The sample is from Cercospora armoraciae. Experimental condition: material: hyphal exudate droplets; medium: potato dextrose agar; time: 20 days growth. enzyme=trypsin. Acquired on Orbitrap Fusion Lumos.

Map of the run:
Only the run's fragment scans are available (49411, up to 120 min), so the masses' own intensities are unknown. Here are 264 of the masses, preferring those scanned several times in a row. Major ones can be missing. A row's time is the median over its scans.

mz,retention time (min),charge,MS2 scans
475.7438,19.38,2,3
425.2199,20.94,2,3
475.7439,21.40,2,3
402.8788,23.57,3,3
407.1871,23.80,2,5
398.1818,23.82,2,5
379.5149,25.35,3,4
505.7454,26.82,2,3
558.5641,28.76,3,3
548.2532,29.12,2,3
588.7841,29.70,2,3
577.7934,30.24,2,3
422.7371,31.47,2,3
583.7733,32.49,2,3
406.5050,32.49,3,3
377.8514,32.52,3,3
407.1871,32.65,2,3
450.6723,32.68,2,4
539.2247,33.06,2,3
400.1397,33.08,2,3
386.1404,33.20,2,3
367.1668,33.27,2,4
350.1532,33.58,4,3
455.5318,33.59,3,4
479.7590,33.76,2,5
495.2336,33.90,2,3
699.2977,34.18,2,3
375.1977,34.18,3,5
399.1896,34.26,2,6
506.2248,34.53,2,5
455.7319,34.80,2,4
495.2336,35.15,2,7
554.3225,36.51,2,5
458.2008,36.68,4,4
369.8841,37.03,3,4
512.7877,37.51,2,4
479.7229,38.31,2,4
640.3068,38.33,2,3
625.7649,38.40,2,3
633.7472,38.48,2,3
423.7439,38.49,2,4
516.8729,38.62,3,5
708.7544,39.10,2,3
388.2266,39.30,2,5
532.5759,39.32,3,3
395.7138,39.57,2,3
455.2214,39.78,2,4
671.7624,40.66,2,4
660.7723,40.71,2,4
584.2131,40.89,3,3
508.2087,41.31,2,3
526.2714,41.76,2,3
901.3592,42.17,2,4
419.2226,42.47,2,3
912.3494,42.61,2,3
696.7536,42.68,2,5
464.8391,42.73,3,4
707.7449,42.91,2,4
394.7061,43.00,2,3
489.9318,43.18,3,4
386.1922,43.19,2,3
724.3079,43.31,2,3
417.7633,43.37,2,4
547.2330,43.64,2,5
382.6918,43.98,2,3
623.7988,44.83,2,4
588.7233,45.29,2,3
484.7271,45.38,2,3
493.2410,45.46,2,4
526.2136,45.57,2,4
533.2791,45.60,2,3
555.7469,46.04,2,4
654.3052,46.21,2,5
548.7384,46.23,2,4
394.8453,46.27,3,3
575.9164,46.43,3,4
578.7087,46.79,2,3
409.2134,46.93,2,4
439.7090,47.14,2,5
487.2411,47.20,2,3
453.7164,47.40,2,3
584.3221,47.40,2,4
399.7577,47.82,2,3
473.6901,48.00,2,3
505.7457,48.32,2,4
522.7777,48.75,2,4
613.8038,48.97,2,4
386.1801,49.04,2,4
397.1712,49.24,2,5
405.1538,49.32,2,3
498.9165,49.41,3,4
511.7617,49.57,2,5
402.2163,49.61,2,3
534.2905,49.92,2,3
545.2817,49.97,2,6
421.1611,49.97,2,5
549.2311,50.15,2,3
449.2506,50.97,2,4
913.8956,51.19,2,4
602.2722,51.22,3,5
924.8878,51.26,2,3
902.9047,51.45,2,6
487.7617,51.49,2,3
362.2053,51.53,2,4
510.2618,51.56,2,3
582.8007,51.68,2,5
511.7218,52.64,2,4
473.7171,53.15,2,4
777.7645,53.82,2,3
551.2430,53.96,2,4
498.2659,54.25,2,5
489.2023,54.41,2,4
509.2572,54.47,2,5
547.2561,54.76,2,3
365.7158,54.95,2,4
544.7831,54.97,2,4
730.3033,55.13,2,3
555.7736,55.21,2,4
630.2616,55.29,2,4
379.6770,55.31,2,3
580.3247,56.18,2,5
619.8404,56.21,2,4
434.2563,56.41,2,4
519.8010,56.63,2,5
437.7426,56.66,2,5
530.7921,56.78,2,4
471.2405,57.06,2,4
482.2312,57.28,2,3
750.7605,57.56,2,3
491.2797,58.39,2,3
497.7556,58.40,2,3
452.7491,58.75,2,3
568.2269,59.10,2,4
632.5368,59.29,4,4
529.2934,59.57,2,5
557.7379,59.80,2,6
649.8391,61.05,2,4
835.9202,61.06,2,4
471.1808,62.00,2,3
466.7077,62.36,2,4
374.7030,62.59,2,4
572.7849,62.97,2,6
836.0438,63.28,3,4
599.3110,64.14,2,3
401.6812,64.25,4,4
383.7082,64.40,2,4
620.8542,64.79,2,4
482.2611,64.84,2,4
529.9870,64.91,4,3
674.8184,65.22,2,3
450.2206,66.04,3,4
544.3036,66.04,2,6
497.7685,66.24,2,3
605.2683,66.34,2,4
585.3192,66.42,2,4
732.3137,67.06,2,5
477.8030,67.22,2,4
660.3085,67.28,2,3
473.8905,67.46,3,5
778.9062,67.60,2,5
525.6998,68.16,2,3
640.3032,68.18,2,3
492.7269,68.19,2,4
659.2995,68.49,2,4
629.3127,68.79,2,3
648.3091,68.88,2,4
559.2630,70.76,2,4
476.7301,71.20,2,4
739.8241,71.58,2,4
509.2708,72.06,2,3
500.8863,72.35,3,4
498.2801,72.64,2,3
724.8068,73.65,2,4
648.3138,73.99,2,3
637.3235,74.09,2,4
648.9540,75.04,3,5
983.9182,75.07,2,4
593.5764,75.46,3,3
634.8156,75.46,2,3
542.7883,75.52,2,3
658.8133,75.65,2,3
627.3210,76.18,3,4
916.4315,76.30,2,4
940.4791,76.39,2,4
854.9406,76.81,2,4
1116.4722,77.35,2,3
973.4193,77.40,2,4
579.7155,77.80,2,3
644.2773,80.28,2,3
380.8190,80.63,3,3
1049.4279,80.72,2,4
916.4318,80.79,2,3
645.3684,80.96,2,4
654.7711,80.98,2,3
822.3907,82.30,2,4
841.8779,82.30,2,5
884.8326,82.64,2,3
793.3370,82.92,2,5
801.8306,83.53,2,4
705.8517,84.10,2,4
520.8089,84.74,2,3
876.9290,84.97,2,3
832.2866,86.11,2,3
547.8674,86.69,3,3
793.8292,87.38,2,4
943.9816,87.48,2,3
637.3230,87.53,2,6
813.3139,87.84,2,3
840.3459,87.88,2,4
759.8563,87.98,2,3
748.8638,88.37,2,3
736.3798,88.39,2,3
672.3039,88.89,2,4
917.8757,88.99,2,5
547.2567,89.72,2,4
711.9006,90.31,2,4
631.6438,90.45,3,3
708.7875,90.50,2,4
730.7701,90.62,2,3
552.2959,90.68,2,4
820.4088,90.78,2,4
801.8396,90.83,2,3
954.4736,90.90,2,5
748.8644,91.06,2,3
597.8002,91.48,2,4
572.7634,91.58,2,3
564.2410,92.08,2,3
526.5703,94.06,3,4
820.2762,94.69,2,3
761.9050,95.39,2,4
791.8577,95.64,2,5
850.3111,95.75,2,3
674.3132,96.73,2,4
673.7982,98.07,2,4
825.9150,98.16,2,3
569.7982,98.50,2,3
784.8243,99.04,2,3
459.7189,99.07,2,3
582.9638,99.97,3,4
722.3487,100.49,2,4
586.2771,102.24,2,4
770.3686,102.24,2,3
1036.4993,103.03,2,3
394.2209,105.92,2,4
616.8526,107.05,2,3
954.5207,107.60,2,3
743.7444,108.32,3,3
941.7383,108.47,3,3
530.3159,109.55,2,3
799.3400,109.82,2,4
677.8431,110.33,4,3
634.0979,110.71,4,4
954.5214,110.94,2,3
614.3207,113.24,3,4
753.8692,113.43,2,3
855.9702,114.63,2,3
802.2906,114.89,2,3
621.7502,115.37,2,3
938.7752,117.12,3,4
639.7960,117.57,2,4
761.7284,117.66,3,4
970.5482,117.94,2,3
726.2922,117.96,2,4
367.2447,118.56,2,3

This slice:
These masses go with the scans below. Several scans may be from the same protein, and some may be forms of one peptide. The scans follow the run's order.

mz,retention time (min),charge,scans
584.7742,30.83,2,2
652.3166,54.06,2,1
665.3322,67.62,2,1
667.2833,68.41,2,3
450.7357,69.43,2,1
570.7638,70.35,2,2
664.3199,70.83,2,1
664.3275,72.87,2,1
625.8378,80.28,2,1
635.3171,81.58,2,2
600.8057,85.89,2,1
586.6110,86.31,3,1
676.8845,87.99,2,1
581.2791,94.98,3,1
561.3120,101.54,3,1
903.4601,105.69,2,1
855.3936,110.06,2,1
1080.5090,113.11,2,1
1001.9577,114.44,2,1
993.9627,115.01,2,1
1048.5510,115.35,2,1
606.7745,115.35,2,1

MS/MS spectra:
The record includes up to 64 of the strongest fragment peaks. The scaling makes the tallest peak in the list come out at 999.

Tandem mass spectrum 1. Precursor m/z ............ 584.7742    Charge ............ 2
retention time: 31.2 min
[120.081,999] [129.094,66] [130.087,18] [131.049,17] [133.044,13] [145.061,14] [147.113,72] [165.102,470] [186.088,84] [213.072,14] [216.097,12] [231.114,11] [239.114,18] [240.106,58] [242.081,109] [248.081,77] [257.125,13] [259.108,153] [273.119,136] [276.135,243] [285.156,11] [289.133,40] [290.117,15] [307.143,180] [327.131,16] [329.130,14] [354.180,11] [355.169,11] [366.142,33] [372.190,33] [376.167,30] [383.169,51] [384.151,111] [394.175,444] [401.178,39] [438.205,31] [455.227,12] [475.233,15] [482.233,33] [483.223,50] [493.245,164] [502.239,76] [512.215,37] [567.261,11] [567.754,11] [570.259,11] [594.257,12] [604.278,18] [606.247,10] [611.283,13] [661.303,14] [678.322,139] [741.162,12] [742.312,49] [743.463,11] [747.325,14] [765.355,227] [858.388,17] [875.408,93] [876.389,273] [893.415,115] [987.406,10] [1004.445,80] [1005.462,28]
Annotation: 147.11 [y1], 307.14 [y2], 394.18 [y3], 493.25 [y4], 678.32 [y6], 765.36 [y7], 893.42 [y8], 276.14 [b2], 130.09 [y1-NH3], 289.13 [y2-H2O], 290.12 [y2-NH3], 376.17 [y3-H2O], 475.23 [y4-H2O], 604.28 [y5-NH3], 661.30 [y6-NH3], 875.41 [y8-H2O], 876.39 [y8-NH3], 438.21 [y8-H2O 2+], 502.24 [y9-H2O 2+], 259.11 [b2-NH3], 145.06 [int(SG)], 186.09 [int(GQ)], 216.10 [int(QS)], 257.13 [int(QQ)], 273.12 [int(QSG)], 285.16 [int(GQV)], 372.19 [int(SGQV)], 401.18 [int(QQSG)], 120.08 [F immonium], 133.04 [C(cam) immonium]
Assignment: FQQSGQVSC[Carbamidomethyl]K
Confidence: confident
From: Ecp2 effector protein-like domain-containing protein (CKM354_001009900, A0A9P3FJJ1, Cercospora kikuchii)

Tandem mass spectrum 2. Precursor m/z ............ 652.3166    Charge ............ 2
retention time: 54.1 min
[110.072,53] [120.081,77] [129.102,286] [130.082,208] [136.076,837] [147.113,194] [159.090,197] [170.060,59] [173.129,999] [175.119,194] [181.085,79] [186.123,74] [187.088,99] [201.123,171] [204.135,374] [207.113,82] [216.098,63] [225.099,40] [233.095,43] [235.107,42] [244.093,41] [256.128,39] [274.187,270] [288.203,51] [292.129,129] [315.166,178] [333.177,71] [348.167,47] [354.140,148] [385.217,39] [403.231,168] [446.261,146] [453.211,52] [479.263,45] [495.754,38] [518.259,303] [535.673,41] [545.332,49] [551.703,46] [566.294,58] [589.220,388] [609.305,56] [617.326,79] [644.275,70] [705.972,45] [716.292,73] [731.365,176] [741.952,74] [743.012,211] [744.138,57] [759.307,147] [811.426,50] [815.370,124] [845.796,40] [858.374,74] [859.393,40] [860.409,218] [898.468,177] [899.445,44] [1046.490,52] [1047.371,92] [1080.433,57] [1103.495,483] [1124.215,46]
Annotation: 175.12 [y1], 274.19 [y2], 403.23 [y3], 518.26 [y4], 617.33 [y5], 731.37 [y6], 860.41 [y7], 1103.50 [y10], 201.12 [b2], 315.17 [b4], 385.22 [y3-H2O], 173.13 [a2], 244.09 [int(GGE)]
Assignment: SLGGEENVDEVR
Confidence: probable
From: Probable Xaa-Pro aminopeptidase P (CB0940_09759, A0A2G5HIT3, Cercospora beticola)

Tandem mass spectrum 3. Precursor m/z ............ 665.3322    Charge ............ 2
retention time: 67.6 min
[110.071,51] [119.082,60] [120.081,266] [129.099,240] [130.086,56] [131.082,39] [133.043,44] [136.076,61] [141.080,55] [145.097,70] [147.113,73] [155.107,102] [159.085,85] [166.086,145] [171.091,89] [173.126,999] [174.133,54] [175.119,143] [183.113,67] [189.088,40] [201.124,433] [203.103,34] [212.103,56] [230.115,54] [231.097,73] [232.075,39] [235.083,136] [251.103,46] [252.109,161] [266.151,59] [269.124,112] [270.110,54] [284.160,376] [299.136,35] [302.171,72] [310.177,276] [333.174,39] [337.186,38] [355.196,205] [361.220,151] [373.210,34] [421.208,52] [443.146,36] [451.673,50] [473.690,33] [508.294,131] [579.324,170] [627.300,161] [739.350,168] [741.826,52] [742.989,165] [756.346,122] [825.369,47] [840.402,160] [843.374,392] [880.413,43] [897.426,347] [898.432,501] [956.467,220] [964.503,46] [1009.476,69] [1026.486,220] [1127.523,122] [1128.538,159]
Annotation: 175.12 [y1], 361.22 [y3], 579.32 [y5], 739.35 [y6], 840.40 [y7], 897.43 [y8], 201.12 [b2], 302.17 [b3], 183.11 [b2-H2O], 284.16 [b3-H2O], 189.09 [int(ST)], 212.10 [int(TQ-H2O)], 230.12 [int(TQ)], 232.08 [int(C[Carbamidomethyl]A)], 120.08 [F immonium], 133.04 [C(cam) immonium], 898.43 [y8 13C]
Assignment: LSTQGTC[Carbamidomethyl]AFSVR via the M+3 peak
Confidence: confident
From: Ecp2 effector protein-like domain-containing protein (CKM354_001009900, A0A9P3FJJ1, Cercospora kikuchii)
Probable second peptide in the scan: SLTALSESTEYK, charge 2, m/z 664.83; its peaks: 147.11 [y1], 310.18 [y2], 373.21 [b4], 627.30 [y5], 756.35 [y6], 843.37 [y7], 1128.54 [y10]

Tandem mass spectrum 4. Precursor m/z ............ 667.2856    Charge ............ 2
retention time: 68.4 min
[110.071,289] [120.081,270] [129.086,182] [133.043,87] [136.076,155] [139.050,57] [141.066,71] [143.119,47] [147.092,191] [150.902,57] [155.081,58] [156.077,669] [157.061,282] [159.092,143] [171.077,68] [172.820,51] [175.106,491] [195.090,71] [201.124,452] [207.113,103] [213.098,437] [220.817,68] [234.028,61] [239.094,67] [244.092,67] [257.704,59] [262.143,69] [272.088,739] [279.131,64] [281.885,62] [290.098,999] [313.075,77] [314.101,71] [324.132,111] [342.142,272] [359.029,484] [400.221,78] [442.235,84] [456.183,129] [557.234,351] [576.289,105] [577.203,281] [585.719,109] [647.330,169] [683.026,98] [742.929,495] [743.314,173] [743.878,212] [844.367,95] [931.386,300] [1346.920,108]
Annotation: 156.08 [y1], 213.10 [y2], 342.14 [y3], 456.18 [y4], 557.23 [y5], 743.31 [y6], 844.37 [y7], 931.39 [y8], 290.10 [b3], 195.09 [y2-H2O], 324.13 [y3-H2O], 157.06 [b2-H2O], 272.09 [b3-H2O], 201.12 [int(LS)], 244.09 [int(NE)], 110.07 [H immonium], 159.09 [W immonium]
Assignment: SSDLSTWTNEGH
Confidence: confident
From: Uncharacterized protein (CB0940_07594, A0A2G5H9G8, Cercospora beticola)

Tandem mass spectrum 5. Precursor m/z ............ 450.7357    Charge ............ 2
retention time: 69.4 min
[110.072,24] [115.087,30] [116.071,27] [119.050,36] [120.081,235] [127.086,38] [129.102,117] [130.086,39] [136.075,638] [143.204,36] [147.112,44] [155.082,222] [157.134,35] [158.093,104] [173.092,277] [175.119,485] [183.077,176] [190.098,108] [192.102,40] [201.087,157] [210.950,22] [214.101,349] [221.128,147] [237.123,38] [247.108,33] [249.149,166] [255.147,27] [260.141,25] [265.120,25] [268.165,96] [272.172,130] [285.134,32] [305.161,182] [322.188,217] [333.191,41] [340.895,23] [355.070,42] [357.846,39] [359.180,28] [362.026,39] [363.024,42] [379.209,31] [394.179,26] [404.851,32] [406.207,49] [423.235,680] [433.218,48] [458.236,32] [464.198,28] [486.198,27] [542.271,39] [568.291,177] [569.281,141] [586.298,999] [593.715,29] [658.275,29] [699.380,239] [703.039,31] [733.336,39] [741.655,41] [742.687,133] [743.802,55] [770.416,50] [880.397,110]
Annotation: 175.12 [y1], 322.19 [y2], 423.24 [y3], 586.30 [y4], 699.38 [y5], 770.42 [y6], 201.09 [b2], 158.09 [y1-NH3], 305.16 [y2-NH3], 406.21 [y3-NH3], 568.29 [y4-H2O], 183.08 [b2-H2O], 173.09 [a2], 237.12 [int(YT-CO)], 247.11 [int(YT-H2O)], 265.12 [int(YT)], 120.08 [F immonium], 136.08 [Y immonium]
Assignment: EAIYTFR via the M+1 peak
Confidence: confident
From: Uncharacterized protein (CB0940_07594, A0A2G5H9G8, Cercospora beticola)

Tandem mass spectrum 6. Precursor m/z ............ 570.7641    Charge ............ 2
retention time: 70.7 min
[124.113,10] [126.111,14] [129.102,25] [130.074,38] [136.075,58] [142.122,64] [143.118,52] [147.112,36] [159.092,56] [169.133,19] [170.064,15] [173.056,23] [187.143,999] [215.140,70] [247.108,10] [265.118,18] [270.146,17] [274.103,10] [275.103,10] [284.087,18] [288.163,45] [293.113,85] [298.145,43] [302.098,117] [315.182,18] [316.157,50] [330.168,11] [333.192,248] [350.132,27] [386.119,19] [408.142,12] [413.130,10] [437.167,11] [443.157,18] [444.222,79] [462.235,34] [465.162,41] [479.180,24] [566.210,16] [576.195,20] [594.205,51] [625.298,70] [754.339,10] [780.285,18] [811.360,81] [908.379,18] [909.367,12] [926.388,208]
Annotation: 147.11 [y1], 333.19 [y2], 462.24 [y3], 625.30 [y4], 754.34 [y5], 811.36 [y6], 926.39 [y7], 215.14 [b2], 330.17 [b3], 129.10 [y1-H2O], 315.18 [y2-H2O], 444.22 [y3-H2O], 908.38 [y7-H2O], 909.37 [y7-NH3], 187.14 [a2], 173.06 [int(DG)], 265.12 [int(Q[Deamidated]Y-CO)], 293.11 [int(Q[Deamidated]Y)], 302.10 [int(DGQ[Deamidated])], 350.13 [int(GQ[Deamidated]Y)], 465.16 [int(DGQ[Deamidated]Y)], 479.18 [int(GQ[Deamidated]YE)], 136.08 [Y immonium], 159.09 [W immonium]
Assignment: TIDGQ[Deamidated]YEWK
Confidence: confident
From: Uncharacterized protein (CB0940_07594, A0A2G5H9G8, Cercospora beticola)

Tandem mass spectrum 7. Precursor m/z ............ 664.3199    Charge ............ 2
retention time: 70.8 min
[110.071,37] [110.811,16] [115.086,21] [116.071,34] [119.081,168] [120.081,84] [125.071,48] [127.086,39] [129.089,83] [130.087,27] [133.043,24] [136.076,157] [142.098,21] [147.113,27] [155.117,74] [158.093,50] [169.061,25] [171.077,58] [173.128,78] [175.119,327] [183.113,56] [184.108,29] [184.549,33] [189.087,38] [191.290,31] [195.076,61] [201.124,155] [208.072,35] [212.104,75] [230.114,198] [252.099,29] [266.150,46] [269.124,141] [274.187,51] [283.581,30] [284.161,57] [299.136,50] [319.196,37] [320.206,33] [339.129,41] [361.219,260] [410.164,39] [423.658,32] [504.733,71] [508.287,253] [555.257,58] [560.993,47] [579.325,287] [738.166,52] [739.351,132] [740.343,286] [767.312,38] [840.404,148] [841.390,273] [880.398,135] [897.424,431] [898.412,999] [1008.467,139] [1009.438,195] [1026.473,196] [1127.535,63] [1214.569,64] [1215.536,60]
Annotation: 175.12 [y1], 274.19 [y2], 361.22 [y3], 508.29 [y4], 579.33 [y5], 739.35 [y6], 840.40 [y7], 897.42 [y8], 1026.47 [y9], 201.12 [b2], 158.09 [y1-NH3], 880.40 [y8-NH3], 1008.47 [y9-H2O], 1009.44 [y9-NH3], 504.73 [y9-H2O 2+], 555.26 [y10-H2O 2+], 183.11 [b2-H2O], 284.16 [b3-H2O], 173.13 [a2], 171.08 [int(ST-H2O)], 189.09 [int(ST)], 120.08 [F immonium], 133.04 [C(cam) immonium]
Assignment: LSTQ[Deamidated]GTC[Carbamidomethyl]AFSVR
Confidence: likely
From: Ecp2 effector protein-like domain-containing protein (CKM354_001009900, A0A9P3FJJ1, Cercospora kikuchii), if the peptide is right

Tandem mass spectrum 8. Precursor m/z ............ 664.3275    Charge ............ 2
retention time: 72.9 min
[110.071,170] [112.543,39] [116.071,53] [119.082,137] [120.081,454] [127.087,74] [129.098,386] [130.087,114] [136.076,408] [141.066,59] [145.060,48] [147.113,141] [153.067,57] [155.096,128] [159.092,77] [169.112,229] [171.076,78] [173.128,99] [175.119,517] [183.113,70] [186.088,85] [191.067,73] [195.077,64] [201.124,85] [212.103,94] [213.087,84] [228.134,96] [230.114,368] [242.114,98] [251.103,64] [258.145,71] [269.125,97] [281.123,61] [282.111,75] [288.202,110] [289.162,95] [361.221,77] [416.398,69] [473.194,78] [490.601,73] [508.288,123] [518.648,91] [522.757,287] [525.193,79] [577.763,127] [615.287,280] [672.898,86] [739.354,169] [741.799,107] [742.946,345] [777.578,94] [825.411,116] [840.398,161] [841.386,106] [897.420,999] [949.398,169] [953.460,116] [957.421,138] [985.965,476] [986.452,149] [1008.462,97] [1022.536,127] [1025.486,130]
Annotation: 175.12 [y1], 361.22 [y3], 508.29 [y4], 739.35 [y6], 840.40 [y7], 897.42 [y8], 1025.49 [y9], 201.12 [b2], 1008.46 [y9-NH3], 183.11 [b2-H2O], 949.40 [b9-NH3], 173.13 [a2], 120.08 [F immonium]
Assignment: LSTQGTC[Carbamidomethyl]AFSVR via the M+1 peak
Confidence: confident
From: Ecp2 effector protein-like domain-containing protein (CKM354_001009900, A0A9P3FJJ1, Cercospora kikuchii)

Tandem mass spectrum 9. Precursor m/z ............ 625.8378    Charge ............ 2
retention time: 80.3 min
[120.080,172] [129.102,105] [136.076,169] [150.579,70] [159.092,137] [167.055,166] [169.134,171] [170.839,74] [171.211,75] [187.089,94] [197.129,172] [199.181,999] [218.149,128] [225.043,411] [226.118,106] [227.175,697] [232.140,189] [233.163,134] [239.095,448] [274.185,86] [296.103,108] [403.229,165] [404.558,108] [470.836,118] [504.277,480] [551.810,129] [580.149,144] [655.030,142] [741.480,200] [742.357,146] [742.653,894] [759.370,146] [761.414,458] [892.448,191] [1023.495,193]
Annotation: 218.15 [y2], 403.23 [y4], 504.28 [y5], 761.41 [y8], 892.45 [y9], 1023.50 [y10], 227.18 [b2], 129.10 [y1-H2O], 199.18 [a2]
Assignment: IIMMGSITGQAK via the M+1 peak
Confidence: confident
From: Uncharacterized protein (CKM354_001081300, A0A9P3CZL0, Cercospora kikuchii)

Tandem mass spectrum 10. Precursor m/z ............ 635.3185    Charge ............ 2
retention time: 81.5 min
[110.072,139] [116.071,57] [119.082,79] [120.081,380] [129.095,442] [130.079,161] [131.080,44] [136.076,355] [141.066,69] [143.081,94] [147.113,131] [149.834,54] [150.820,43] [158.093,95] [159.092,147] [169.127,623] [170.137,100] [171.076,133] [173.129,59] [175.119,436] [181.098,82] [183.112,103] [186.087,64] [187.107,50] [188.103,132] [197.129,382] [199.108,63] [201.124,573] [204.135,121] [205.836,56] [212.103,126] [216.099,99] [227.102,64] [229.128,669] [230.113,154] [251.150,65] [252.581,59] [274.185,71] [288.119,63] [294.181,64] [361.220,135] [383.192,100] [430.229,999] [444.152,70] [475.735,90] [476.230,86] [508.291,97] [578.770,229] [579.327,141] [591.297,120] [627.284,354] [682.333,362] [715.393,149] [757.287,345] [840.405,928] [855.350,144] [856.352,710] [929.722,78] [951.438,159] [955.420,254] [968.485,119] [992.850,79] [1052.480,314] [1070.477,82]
Annotation: 175.12 [y1], 274.19 [y2], 361.22 [y3], 508.29 [y4], 579.33 [y5], 682.33 [y6], 840.41 [y8], 578.77 [y11 2+], 201.12 [b2], 430.23 [b4], 158.09 [y1-NH3], 383.19 [y7-H2O 2+], 951.44 [y9-NH3], 475.74 [y9-H2O 2+], 1052.48 [y10-NH3], 183.11 [b2-H2O], 173.13 [a2], 186.09 [int(QG)], 187.11 [int(SV)], 212.10 [int(TQ-H2O)], 230.11 [int(TQ)], 120.08 [F immonium]
Assignment: LSTQGTCAFSVR
Confidence: confident
From: Ecp2 effector protein-like domain-containing protein (CKM354_001009900, A0A9P3FJJ1, Cercospora kikuchii)

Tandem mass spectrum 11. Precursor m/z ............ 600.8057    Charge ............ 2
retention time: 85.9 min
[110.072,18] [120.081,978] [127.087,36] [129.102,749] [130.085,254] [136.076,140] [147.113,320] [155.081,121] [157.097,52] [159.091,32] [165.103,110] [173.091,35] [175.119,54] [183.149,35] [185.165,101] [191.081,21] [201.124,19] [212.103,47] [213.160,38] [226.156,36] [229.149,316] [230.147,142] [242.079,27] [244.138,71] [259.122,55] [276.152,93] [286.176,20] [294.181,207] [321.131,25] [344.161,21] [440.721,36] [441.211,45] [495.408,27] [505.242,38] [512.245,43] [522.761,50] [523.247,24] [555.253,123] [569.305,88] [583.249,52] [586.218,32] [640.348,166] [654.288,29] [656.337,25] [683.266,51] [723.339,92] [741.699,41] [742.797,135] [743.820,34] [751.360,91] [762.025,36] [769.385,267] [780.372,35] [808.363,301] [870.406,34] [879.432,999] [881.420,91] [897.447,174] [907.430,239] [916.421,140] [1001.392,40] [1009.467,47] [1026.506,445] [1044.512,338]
Annotation: 147.11 [y1], 294.18 [y2], 769.39 [y7], 897.45 [y8], 1044.51 [y9], 522.76 [y9 2+], 157.10 [b2], 583.25 [b5], 654.29 [b6], 808.36 [b8], 907.43 [b9], 130.09 [y1-NH3], 879.43 [y8-H2O], 1026.51 [y9-H2O], 129.10 [a2], 555.25 [a5], 127.09 [int(PG-CO)], 155.08 [int(PG)], 120.08 [F immonium]
Assignment: GVFQEAPGVFK with a sodium ion in place of a proton (+21.982 Da); the site is not settled
Confidence: probable
From: Uncharacterized protein (CB0940_07594, A0A2G5H9G8, Cercospora beticola)

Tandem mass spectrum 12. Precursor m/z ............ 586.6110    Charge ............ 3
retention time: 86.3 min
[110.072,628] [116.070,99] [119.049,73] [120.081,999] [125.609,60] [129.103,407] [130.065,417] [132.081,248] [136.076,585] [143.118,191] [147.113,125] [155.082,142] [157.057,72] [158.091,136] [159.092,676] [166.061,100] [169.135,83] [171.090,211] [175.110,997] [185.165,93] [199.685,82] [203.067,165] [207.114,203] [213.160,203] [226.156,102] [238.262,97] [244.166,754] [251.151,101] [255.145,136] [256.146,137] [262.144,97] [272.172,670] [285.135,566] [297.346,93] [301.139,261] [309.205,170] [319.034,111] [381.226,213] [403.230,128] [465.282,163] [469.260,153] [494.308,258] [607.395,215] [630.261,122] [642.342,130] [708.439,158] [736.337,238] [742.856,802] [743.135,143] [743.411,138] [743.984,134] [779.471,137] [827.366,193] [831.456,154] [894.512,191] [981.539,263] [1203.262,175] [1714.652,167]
Annotation: 147.11 [y1], 244.17 [y2], 381.23 [y3], 494.31 [y4], 607.40 [y5], 708.44 [y6], 779.47 [y7], 894.51 [y8], 981.54 [y9], 203.07 [b2], 129.10 [y1-H2O], 226.16 [y2-H2O], 465.28 [int(TLLH)], 110.07 [H immonium], 159.09 [W immonium]
Assignment: DSM[Oxidation]SGPWSDATLLHPK
Confidence: probable
From: Uncharacterized protein (CB0940_07594, A0A2G5H9G8, Cercospora beticola)

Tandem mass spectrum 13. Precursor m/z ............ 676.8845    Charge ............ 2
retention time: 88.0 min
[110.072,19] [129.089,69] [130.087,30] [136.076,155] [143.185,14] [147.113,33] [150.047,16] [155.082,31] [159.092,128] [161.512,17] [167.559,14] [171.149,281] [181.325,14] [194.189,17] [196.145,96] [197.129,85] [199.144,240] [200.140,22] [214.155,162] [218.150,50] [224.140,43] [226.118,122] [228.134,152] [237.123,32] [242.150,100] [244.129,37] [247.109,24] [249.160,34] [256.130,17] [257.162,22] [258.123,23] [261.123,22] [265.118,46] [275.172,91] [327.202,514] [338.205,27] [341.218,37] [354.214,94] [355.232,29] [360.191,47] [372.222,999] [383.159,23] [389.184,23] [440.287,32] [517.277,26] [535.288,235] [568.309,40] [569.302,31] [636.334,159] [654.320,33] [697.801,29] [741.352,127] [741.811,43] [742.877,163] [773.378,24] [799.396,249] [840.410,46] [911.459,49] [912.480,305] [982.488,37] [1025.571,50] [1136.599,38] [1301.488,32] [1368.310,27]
Annotation: 147.11 [y1], 218.15 [y2], 275.17 [y3], 372.22 [y4], 535.29 [y5], 636.33 [y6], 799.40 [y7], 912.48 [y8], 1025.57 [y9], 199.14 [b2], 327.20 [b3], 440.29 [b4], 130.09 [y1-NH3], 200.14 [y2-H2O], 257.16 [y3-H2O], 354.21 [y4-H2O], 1136.60 [y10-NH3], 568.31 [y10-H2O 2+], 171.15 [a2], 155.08 [int(PG)], 214.16 [int(QI-CO)], 226.12 [int(PGA)], 228.13 [int(VQ)], 237.12 [int(YT-CO)], 242.15 [int(QI)], 247.11 [int(YT-H2O)], 261.12 [int(YP)], 265.12 [int(YT)], 341.22 [int(VQI)], 355.23 [int(QIL)], 389.18 [int(YPGA)], 136.08 [Y immonium]
Assignment: VVQILYTYPGAK via the M+1 peak
Confidence: confident
From: Uncharacterized protein (CB0940_07594, A0A2G5H9G8, Cercospora beticola)

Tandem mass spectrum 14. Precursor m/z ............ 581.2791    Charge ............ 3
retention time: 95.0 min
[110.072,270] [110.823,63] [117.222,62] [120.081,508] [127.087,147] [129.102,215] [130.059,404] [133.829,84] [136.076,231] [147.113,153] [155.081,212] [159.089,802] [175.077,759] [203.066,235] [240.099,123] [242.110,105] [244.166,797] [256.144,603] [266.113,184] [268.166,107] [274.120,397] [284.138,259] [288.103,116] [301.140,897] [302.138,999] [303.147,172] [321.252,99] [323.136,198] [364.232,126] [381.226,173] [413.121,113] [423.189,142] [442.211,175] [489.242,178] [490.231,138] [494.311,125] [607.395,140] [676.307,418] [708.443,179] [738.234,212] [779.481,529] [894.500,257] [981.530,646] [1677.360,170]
Relative to scan 12, the neutral mass is about 16.00 Da lighter. The peaks in common include scan 12's y2, y3, y4, y5, y6, y7, y8 and y9.
Annotation: 147.11 [y1], 244.17 [y2], 381.23 [y3], 494.31 [y4], 607.40 [y5], 708.44 [y6], 779.48 [y7], 894.50 [y8], 981.53 [y9], 203.07 [b2], 129.10 [y1-H2O], 110.07 [H immonium], 159.09 [W immonium]
Assignment: DSMSGPWSDATLLHPK
Confidence: confident
From: Uncharacterized protein (CB0940_07594, A0A2G5H9G8, Cercospora beticola)

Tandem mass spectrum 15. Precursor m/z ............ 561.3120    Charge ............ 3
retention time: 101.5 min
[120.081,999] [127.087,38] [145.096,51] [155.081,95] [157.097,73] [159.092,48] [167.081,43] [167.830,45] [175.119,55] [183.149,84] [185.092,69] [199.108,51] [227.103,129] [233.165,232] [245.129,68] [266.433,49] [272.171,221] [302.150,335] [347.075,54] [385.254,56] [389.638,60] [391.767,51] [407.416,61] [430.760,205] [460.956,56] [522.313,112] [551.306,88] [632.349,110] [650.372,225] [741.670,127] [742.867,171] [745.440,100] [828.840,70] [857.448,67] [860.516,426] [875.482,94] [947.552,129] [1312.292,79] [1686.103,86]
Annotation: 175.12 [y1], 272.17 [y2], 385.25 [y3], 522.31 [y4], 650.37 [y5], 860.52 [y7], 430.76 [y7 2+], 947.55 [y8], 551.31 [y10 2+], 155.08 [b2-H2O], 302.15 [b3-H2O], 145.10 [a2], 157.10 [int(PS-CO)], 167.08 [int(PS-H2O)], 185.09 [int(PS)], 120.08 [F immonium]
Assignment: ATFLFGPSPIQHLPR via the M+1 peak
Confidence: confident
From: Tryptophan synthase beta chain-like PALP domain-containing protein (CKM354_000160900, A0A9P3C8L0, Cercospora kikuchii)

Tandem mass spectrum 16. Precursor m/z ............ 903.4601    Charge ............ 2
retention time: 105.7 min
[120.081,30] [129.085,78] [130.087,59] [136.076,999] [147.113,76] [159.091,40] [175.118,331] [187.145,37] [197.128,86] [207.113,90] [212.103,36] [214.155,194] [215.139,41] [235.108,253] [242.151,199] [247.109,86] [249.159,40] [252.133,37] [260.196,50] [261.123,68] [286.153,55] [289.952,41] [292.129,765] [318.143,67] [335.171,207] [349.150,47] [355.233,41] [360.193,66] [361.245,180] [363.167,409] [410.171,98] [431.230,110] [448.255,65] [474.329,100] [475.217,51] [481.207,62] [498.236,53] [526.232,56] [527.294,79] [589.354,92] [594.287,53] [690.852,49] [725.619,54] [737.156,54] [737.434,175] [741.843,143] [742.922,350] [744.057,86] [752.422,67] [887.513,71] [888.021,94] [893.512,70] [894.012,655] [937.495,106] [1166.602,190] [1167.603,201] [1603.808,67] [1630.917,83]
Annotation: 147.11 [y1], 260.20 [y2], 361.25 [y3], 474.33 [y4], 589.35 [y5], 752.42 [y6], 937.50 [y8], 1166.60 [y10], 292.13 [b3], 363.17 [b4], 526.23 [b5], 130.09 [y1-NH3], 335.17 [a4], 498.24 [a5], 349.15 [int(NAY)], 136.08 [Y immonium], 1167.60 [y10 13C]
Assignment: GAYAYLTQNAYDITIK via the M+1 peak
Confidence: confident
From: Uncharacterized protein (CB0940_07594, A0A2G5H9G8, Cercospora beticola)

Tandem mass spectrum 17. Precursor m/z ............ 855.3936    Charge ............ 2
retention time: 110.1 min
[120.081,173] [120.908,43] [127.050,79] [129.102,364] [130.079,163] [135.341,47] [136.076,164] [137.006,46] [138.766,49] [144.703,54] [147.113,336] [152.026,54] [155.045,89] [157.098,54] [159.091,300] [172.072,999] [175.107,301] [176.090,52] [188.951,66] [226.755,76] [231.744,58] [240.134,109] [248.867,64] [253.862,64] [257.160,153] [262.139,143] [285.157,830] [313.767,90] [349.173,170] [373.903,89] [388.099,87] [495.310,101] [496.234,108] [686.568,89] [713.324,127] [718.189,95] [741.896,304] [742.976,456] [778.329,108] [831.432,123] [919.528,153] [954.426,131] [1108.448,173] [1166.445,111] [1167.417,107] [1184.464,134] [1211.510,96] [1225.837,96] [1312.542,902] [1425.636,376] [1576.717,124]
Annotation: 147.11 [y1], 262.14 [y2], 349.17 [y3], 496.23 [y4], 1108.45 [y9], 1312.54 [y11], 1425.64 [y12], 713.32 [y12 2+], 172.07 [b2], 285.16 [b3], 954.43 [b9], 129.10 [y1-H2O], 155.05 [b2-NH3], 257.16 [a3], 120.08 [F immonium], 136.08 [Y immonium]
Assignment: GNLLGFSENPYFSDK, carrying a sodium ion in place of a proton (+21.982 Da) at an undetermined site
Confidence: probable
From: Glycoside hydrolase family 32 protein (CKM354_001241700, A0A9P3FLY5, Cercospora kikuchii)

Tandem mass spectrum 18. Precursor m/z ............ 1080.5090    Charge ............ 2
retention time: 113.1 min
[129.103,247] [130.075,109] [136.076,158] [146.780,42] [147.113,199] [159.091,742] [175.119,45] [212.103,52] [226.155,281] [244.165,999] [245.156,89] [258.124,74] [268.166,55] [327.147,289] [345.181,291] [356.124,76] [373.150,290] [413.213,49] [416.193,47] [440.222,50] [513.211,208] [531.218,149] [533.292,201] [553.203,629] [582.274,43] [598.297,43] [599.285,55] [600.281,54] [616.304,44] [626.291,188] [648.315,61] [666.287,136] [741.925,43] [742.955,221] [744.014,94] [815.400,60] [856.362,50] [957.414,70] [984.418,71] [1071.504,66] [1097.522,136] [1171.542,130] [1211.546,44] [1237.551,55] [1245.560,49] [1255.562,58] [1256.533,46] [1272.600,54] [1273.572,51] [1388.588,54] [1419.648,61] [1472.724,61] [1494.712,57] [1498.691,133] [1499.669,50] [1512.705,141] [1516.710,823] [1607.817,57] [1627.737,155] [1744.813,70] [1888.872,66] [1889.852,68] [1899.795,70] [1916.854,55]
Annotation: 147.11 [y1], 244.17 [y2], 533.29 [y5], 648.32 [y6], 856.36 [y8], 957.41 [y9], 1171.54 [y11], 1272.60 [y12], 1419.65 [y13], 1516.71 [y14], 815.40 [y15 2+], 1744.81 [y16], 416.19 [b4], 531.22 [b5], 1512.71 [b14], 1627.74 [b15], 1916.85 [b18], 129.10 [y1-H2O], 226.16 [y2-H2O], 1255.56 [y12-NH3], 1498.69 [y14-H2O], 1499.67 [y14-NH3], 327.15 [b3-H2O], 513.21 [b5-H2O], 626.29 [b6-H2O], 1071.50 [prec-H2O 2+], 258.12 [int(WA)], 373.15 [int(WAD)], 159.09 [W immonium]
Assignment: GTWADLPFTTITADDSTTPK and a sodium ion in place of a proton (+21.982 Da), position not fixed by the fragments
Confidence: probable
From: Uncharacterized protein (CB0940_07594, A0A2G5H9G8, Cercospora beticola)

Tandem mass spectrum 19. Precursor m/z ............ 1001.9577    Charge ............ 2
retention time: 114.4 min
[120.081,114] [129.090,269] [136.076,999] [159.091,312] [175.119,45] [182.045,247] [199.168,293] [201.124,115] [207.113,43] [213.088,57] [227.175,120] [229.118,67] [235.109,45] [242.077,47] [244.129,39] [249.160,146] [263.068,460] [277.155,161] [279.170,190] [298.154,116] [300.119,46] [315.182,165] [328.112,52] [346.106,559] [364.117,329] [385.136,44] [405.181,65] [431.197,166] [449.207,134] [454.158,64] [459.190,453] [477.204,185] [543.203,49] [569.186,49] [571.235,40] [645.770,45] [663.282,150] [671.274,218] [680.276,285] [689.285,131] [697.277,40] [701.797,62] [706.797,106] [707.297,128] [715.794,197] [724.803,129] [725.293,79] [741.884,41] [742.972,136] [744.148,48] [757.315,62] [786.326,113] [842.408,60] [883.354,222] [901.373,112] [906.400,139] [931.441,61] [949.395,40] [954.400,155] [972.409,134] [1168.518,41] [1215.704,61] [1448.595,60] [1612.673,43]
Annotation: 279.17 [y2], 263.07 [b2], 364.12 [b3], 477.20 [b4], 663.28 [b5], 906.40 [b7], 645.77 [b11 2+], 689.29 [b12 2+], 1448.60 [b13], 724.80 [b13 2+], 300.12 [b3-CH4SO], 346.11 [b3-H2O], 459.19 [b4-H2O], 842.41 [b7-CH4SO], 680.28 [b12-H2O 2+], 715.79 [b13-H2O 2+], 449.21 [a4], 207.11 [int(AY-CO)], 213.09 [int(DP)], 227.18 [int(LI)], 235.11 [int(AY)], 244.13 [int(KD)], 249.16 [int(YL-CO)], 277.16 [int(YL)], 315.18 [int(WK)], 328.11 [int(DPD)], 385.14 [int(PDDG)], 543.20 [int(PDDGSA)], 120.08 [F immonium], 136.08 [Y immonium], 159.09 [W immonium]
Assignment: DM[Oxidation]TIWKDPDDGSAYLIF
Confidence: confident
From: Uncharacterized protein (CB0940_07594, A0A2G5H9G8, Cercospora beticola)

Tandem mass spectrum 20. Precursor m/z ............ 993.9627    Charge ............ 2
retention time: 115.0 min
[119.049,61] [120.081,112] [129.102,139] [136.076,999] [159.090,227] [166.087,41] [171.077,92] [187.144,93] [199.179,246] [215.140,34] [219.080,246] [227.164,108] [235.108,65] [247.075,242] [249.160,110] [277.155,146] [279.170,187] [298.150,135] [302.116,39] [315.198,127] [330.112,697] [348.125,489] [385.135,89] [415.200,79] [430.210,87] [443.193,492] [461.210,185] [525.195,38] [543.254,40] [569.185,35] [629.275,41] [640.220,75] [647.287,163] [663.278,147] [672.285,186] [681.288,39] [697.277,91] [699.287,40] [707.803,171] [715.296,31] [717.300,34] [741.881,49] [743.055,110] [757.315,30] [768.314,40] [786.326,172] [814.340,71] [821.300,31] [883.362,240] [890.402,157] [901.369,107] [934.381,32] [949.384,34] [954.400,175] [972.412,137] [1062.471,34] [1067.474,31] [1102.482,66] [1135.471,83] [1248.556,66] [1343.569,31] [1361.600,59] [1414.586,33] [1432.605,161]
Against scan 19, this peptide measures about 15.99 Da lighter. Shared peaks include that scan's y2. Shifted by that mass: that scan's b2 to 247.08, b3 to 348.13, b4 to 461.21, b5 to 647.29, b7 to 890.40.
Annotation: 166.09 [y1], 279.17 [y2], 247.08 [b2], 348.13 [b3], 461.21 [b4], 647.29 [b5], 890.40 [b7], 1102.48 [b9], 681.29 [b12 2+], 1432.61 [b13], 330.11 [b3-H2O], 443.19 [b4-H2O], 629.28 [b5-H2O], 1343.57 [b12-H2O], 672.29 [b12-H2O 2+], 1414.59 [b13-H2O], 707.80 [b13-H2O 2+], 219.08 [a2], 187.14 [int(TI-CO)], 215.14 [int(TI)], 235.11 [int(AY)], 249.16 [int(YL-CO)], 277.16 [int(YL)], 385.14 [int(PDDG)], 430.21 [int(WKD)], 120.08 [F immonium], 136.08 [Y immonium], 159.09 [W immonium]
Assignment: DMTIWKDPDDGSAYLIF
Confidence: confident
From: Uncharacterized protein (CB0940_07594, A0A2G5H9G8, Cercospora beticola)

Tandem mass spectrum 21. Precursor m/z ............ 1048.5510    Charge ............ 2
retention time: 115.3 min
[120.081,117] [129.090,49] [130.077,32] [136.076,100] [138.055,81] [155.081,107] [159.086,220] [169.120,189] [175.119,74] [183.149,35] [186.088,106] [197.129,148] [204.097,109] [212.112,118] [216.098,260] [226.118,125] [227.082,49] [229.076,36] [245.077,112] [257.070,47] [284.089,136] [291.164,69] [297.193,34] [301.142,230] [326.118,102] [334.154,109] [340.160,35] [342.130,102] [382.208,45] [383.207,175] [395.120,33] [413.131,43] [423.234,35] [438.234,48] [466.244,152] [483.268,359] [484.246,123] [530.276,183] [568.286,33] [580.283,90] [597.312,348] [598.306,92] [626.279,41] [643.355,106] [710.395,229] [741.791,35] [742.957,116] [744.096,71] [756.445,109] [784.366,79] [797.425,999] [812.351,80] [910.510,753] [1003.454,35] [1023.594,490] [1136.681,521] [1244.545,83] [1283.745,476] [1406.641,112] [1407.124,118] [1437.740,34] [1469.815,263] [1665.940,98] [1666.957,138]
Annotation: 175.12 [y1], 483.27 [y5], 597.31 [y6], 710.40 [y7], 797.43 [y8], 910.51 [y9], 1023.59 [y10], 1136.68 [y11], 1283.75 [y12], 1469.82 [y13], 1665.94 [y15], 186.09 [b2], 626.28 [b6], 812.35 [b7], 466.24 [y5-NH3], 580.28 [y6-NH3], 284.09 [b3-NH3], 413.13 [b4-NH3], 784.37 [a7], 155.08 [int(PG)], 197.13 [int(PV)], 245.08 [int(DE)], 334.15 [int(WF)], 342.13 [int(DEP)], 382.21 [int(INPG)], 383.21 [int(PVW)], 530.28 [int(PVWF)], 643.36 [int(PVWFL)], 756.45 [int(PVWFLL)], 120.08 [F immonium], 1666.96 [y15 13C]
Assignment: GQDEPVWFLLISINPGGPR via the M+1 peak
Confidence: confident
From: Glycoside hydrolase family 32 protein (CKM354_001241700, A0A9P3FLY5, Cercospora kikuchii)

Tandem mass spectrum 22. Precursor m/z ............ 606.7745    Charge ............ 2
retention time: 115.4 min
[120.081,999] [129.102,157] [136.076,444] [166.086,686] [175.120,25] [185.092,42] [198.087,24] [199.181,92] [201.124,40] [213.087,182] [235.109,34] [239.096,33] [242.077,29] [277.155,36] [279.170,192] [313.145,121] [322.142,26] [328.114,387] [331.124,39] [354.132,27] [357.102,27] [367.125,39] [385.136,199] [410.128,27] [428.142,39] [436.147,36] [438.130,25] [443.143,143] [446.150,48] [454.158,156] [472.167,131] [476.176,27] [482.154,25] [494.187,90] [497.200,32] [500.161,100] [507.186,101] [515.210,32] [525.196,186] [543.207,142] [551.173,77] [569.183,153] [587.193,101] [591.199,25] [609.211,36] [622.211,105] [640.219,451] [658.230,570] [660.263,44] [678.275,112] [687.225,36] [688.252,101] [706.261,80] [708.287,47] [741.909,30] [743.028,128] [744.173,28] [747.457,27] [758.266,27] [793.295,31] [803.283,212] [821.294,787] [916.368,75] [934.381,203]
Relative to scan 20, this peptide measures about 774.38 Da lighter. The peaks in common include scan 20's y1 and y2. Moved by the same mass: that scan's b9 to 328.11 (b3 here), b13 to 658.23 (b7 here).
Annotation: 166.09 [y1], 279.17 [y2], 213.09 [b2], 328.11 [b3], 443.14 [b4], 500.16 [b5], 587.19 [b6], 658.23 [b7], 821.29 [b8], 934.38 [b9], 482.15 [b5-H2O], 569.18 [b6-H2O], 640.22 [b7-H2O], 803.28 [b8-H2O], 916.37 [b9-H2O], 185.09 [a2], 472.17 [a5], 793.30 [a8], 235.11 [int(AY)], 277.16 [int(YL)], 322.14 [int(SAY)], 331.12 [int(DGSA)], 385.14 [int(PDDG)], 543.21 [int(PDDGSA)], 120.08 [F immonium], 136.08 [Y immonium]
Assignment: DPDDGSAYLIF
Confidence: confident
From: Uncharacterized protein (CB0940_07594, A0A2G5H9G8, Cercospora beticola)

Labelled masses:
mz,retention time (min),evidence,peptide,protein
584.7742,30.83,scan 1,FQQSGQVSC[Carbamidomethyl]K,Ecp2 effector protein-like domain-containing protein (A0A9P3FJJ1)
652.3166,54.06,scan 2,SLGGEENVDEVR,Probable Xaa-Pro aminopeptidase P (A0A2G5HIT3)
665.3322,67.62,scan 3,LSTQGTC[Carbamidomethyl]AFSVR via the M+3 peak,Ecp2 effector protein-like domain-containing protein (A0A9P3FJJ1)
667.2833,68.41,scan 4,SSDLSTWTNEGH,Uncharacterized protein (A0A2G5H9G8)
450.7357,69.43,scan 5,EAIYTFR via the M+1 peak,Uncharacterized protein (A0A2G5H9G8)
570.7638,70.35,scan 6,TIDGQ[Deamidated]YEWK,Uncharacterized protein (A0A2G5H9G8)
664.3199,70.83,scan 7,LSTQ[Deamidated]GTC[Carbamidomethyl]AFSVR (uncertain),"Ecp2 effector protein-like domain-containing protein (A0A9P3FJJ1), if the peptide is right"
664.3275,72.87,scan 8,LSTQGTC[Carbamidomethyl]AFSVR via the M+1 peak,Ecp2 effector protein-like domain-containing protein (A0A9P3FJJ1)
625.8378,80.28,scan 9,IIMMGSITGQAK via the M+1 peak,Uncharacterized protein (A0A9P3CZL0)
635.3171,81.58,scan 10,LSTQGTCAFSVR,Ecp2 effector protein-like domain-containing protein (A0A9P3FJJ1)
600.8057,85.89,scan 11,"GVFQEAPGVFK and a sodium ion in place of a proton (+21.982 Da), position not fixed by the fragments",Uncharacterized protein (A0A2G5H9G8)
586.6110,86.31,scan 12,DSM[Oxidation]SGPWSDATLLHPK,Uncharacterized protein (A0A2G5H9G8)
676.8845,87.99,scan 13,VVQILYTYPGAK via the M+1 peak,Uncharacterized protein (A0A2G5H9G8)
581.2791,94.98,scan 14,DSMSGPWSDATLLHPK,Uncharacterized protein (A0A2G5H9G8)
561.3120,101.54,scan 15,ATFLFGPSPIQHLPR via the M+1 peak,Tryptophan synthase beta chain-like PALP domain-containing protein (A0A9P3C8L0)
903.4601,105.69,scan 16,GAYAYLTQNAYDITIK via the M+1 peak,Uncharacterized protein (A0A2G5H9G8)
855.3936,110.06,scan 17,"GNLLGFSENPYFSDK plus a sodium ion in place of a proton (+21.982 Da), site not determined",Glycoside hydrolase family 32 protein (A0A9P3FLY5)
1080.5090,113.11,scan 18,GTWADLPFTTITADDSTTPK + a sodium ion in place of a proton (+21.982 Da) (site open),Uncharacterized protein (A0A2G5H9G8)
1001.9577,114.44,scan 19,DM[Oxidation]TIWKDPDDGSAYLIF,Uncharacterized protein (A0A2G5H9G8)
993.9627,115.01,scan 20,DMTIWKDPDDGSAYLIF,Uncharacterized protein (A0A2G5H9G8)
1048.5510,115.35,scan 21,GQDEPVWFLLISINPGGPR via the M+1 peak,Glycoside hydrolase family 32 protein (A0A9P3FLY5)
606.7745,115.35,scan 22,DPDDGSAYLIF,Uncharacterized protein (A0A2G5H9G8)

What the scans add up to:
- Scans 1, 3, 8 and 10: 2 peptides of Ecp2 effector protein-like domain-containing protein (CKM354_001009900, A0A9P3FJJ1, Cercospora kikuchii). These scans cover residues 78-89 and 115-124 of its 163 residues. Scan 7 may belong here too.
- Scans 4, 5, 6, 11, 12, 13, 14, 16, 18, 19, 20 and 22: 10 peptides of Uncharacterized protein (CB0940_07594, A0A2G5H9G8, Cercospora beticola). These scans cover residues 74-85, 138-146, 158-174, 196-213, 239-270, 321-340 and 377-388 of its 455 residues.
- Scans 17 and 21: 2 peptides of Glycoside hydrolase family 32 protein (CKM354_001241700, A0A9P3FLY5, Cercospora kikuchii). These scans cover residues 276-294 and 476-490 of its 593 residues.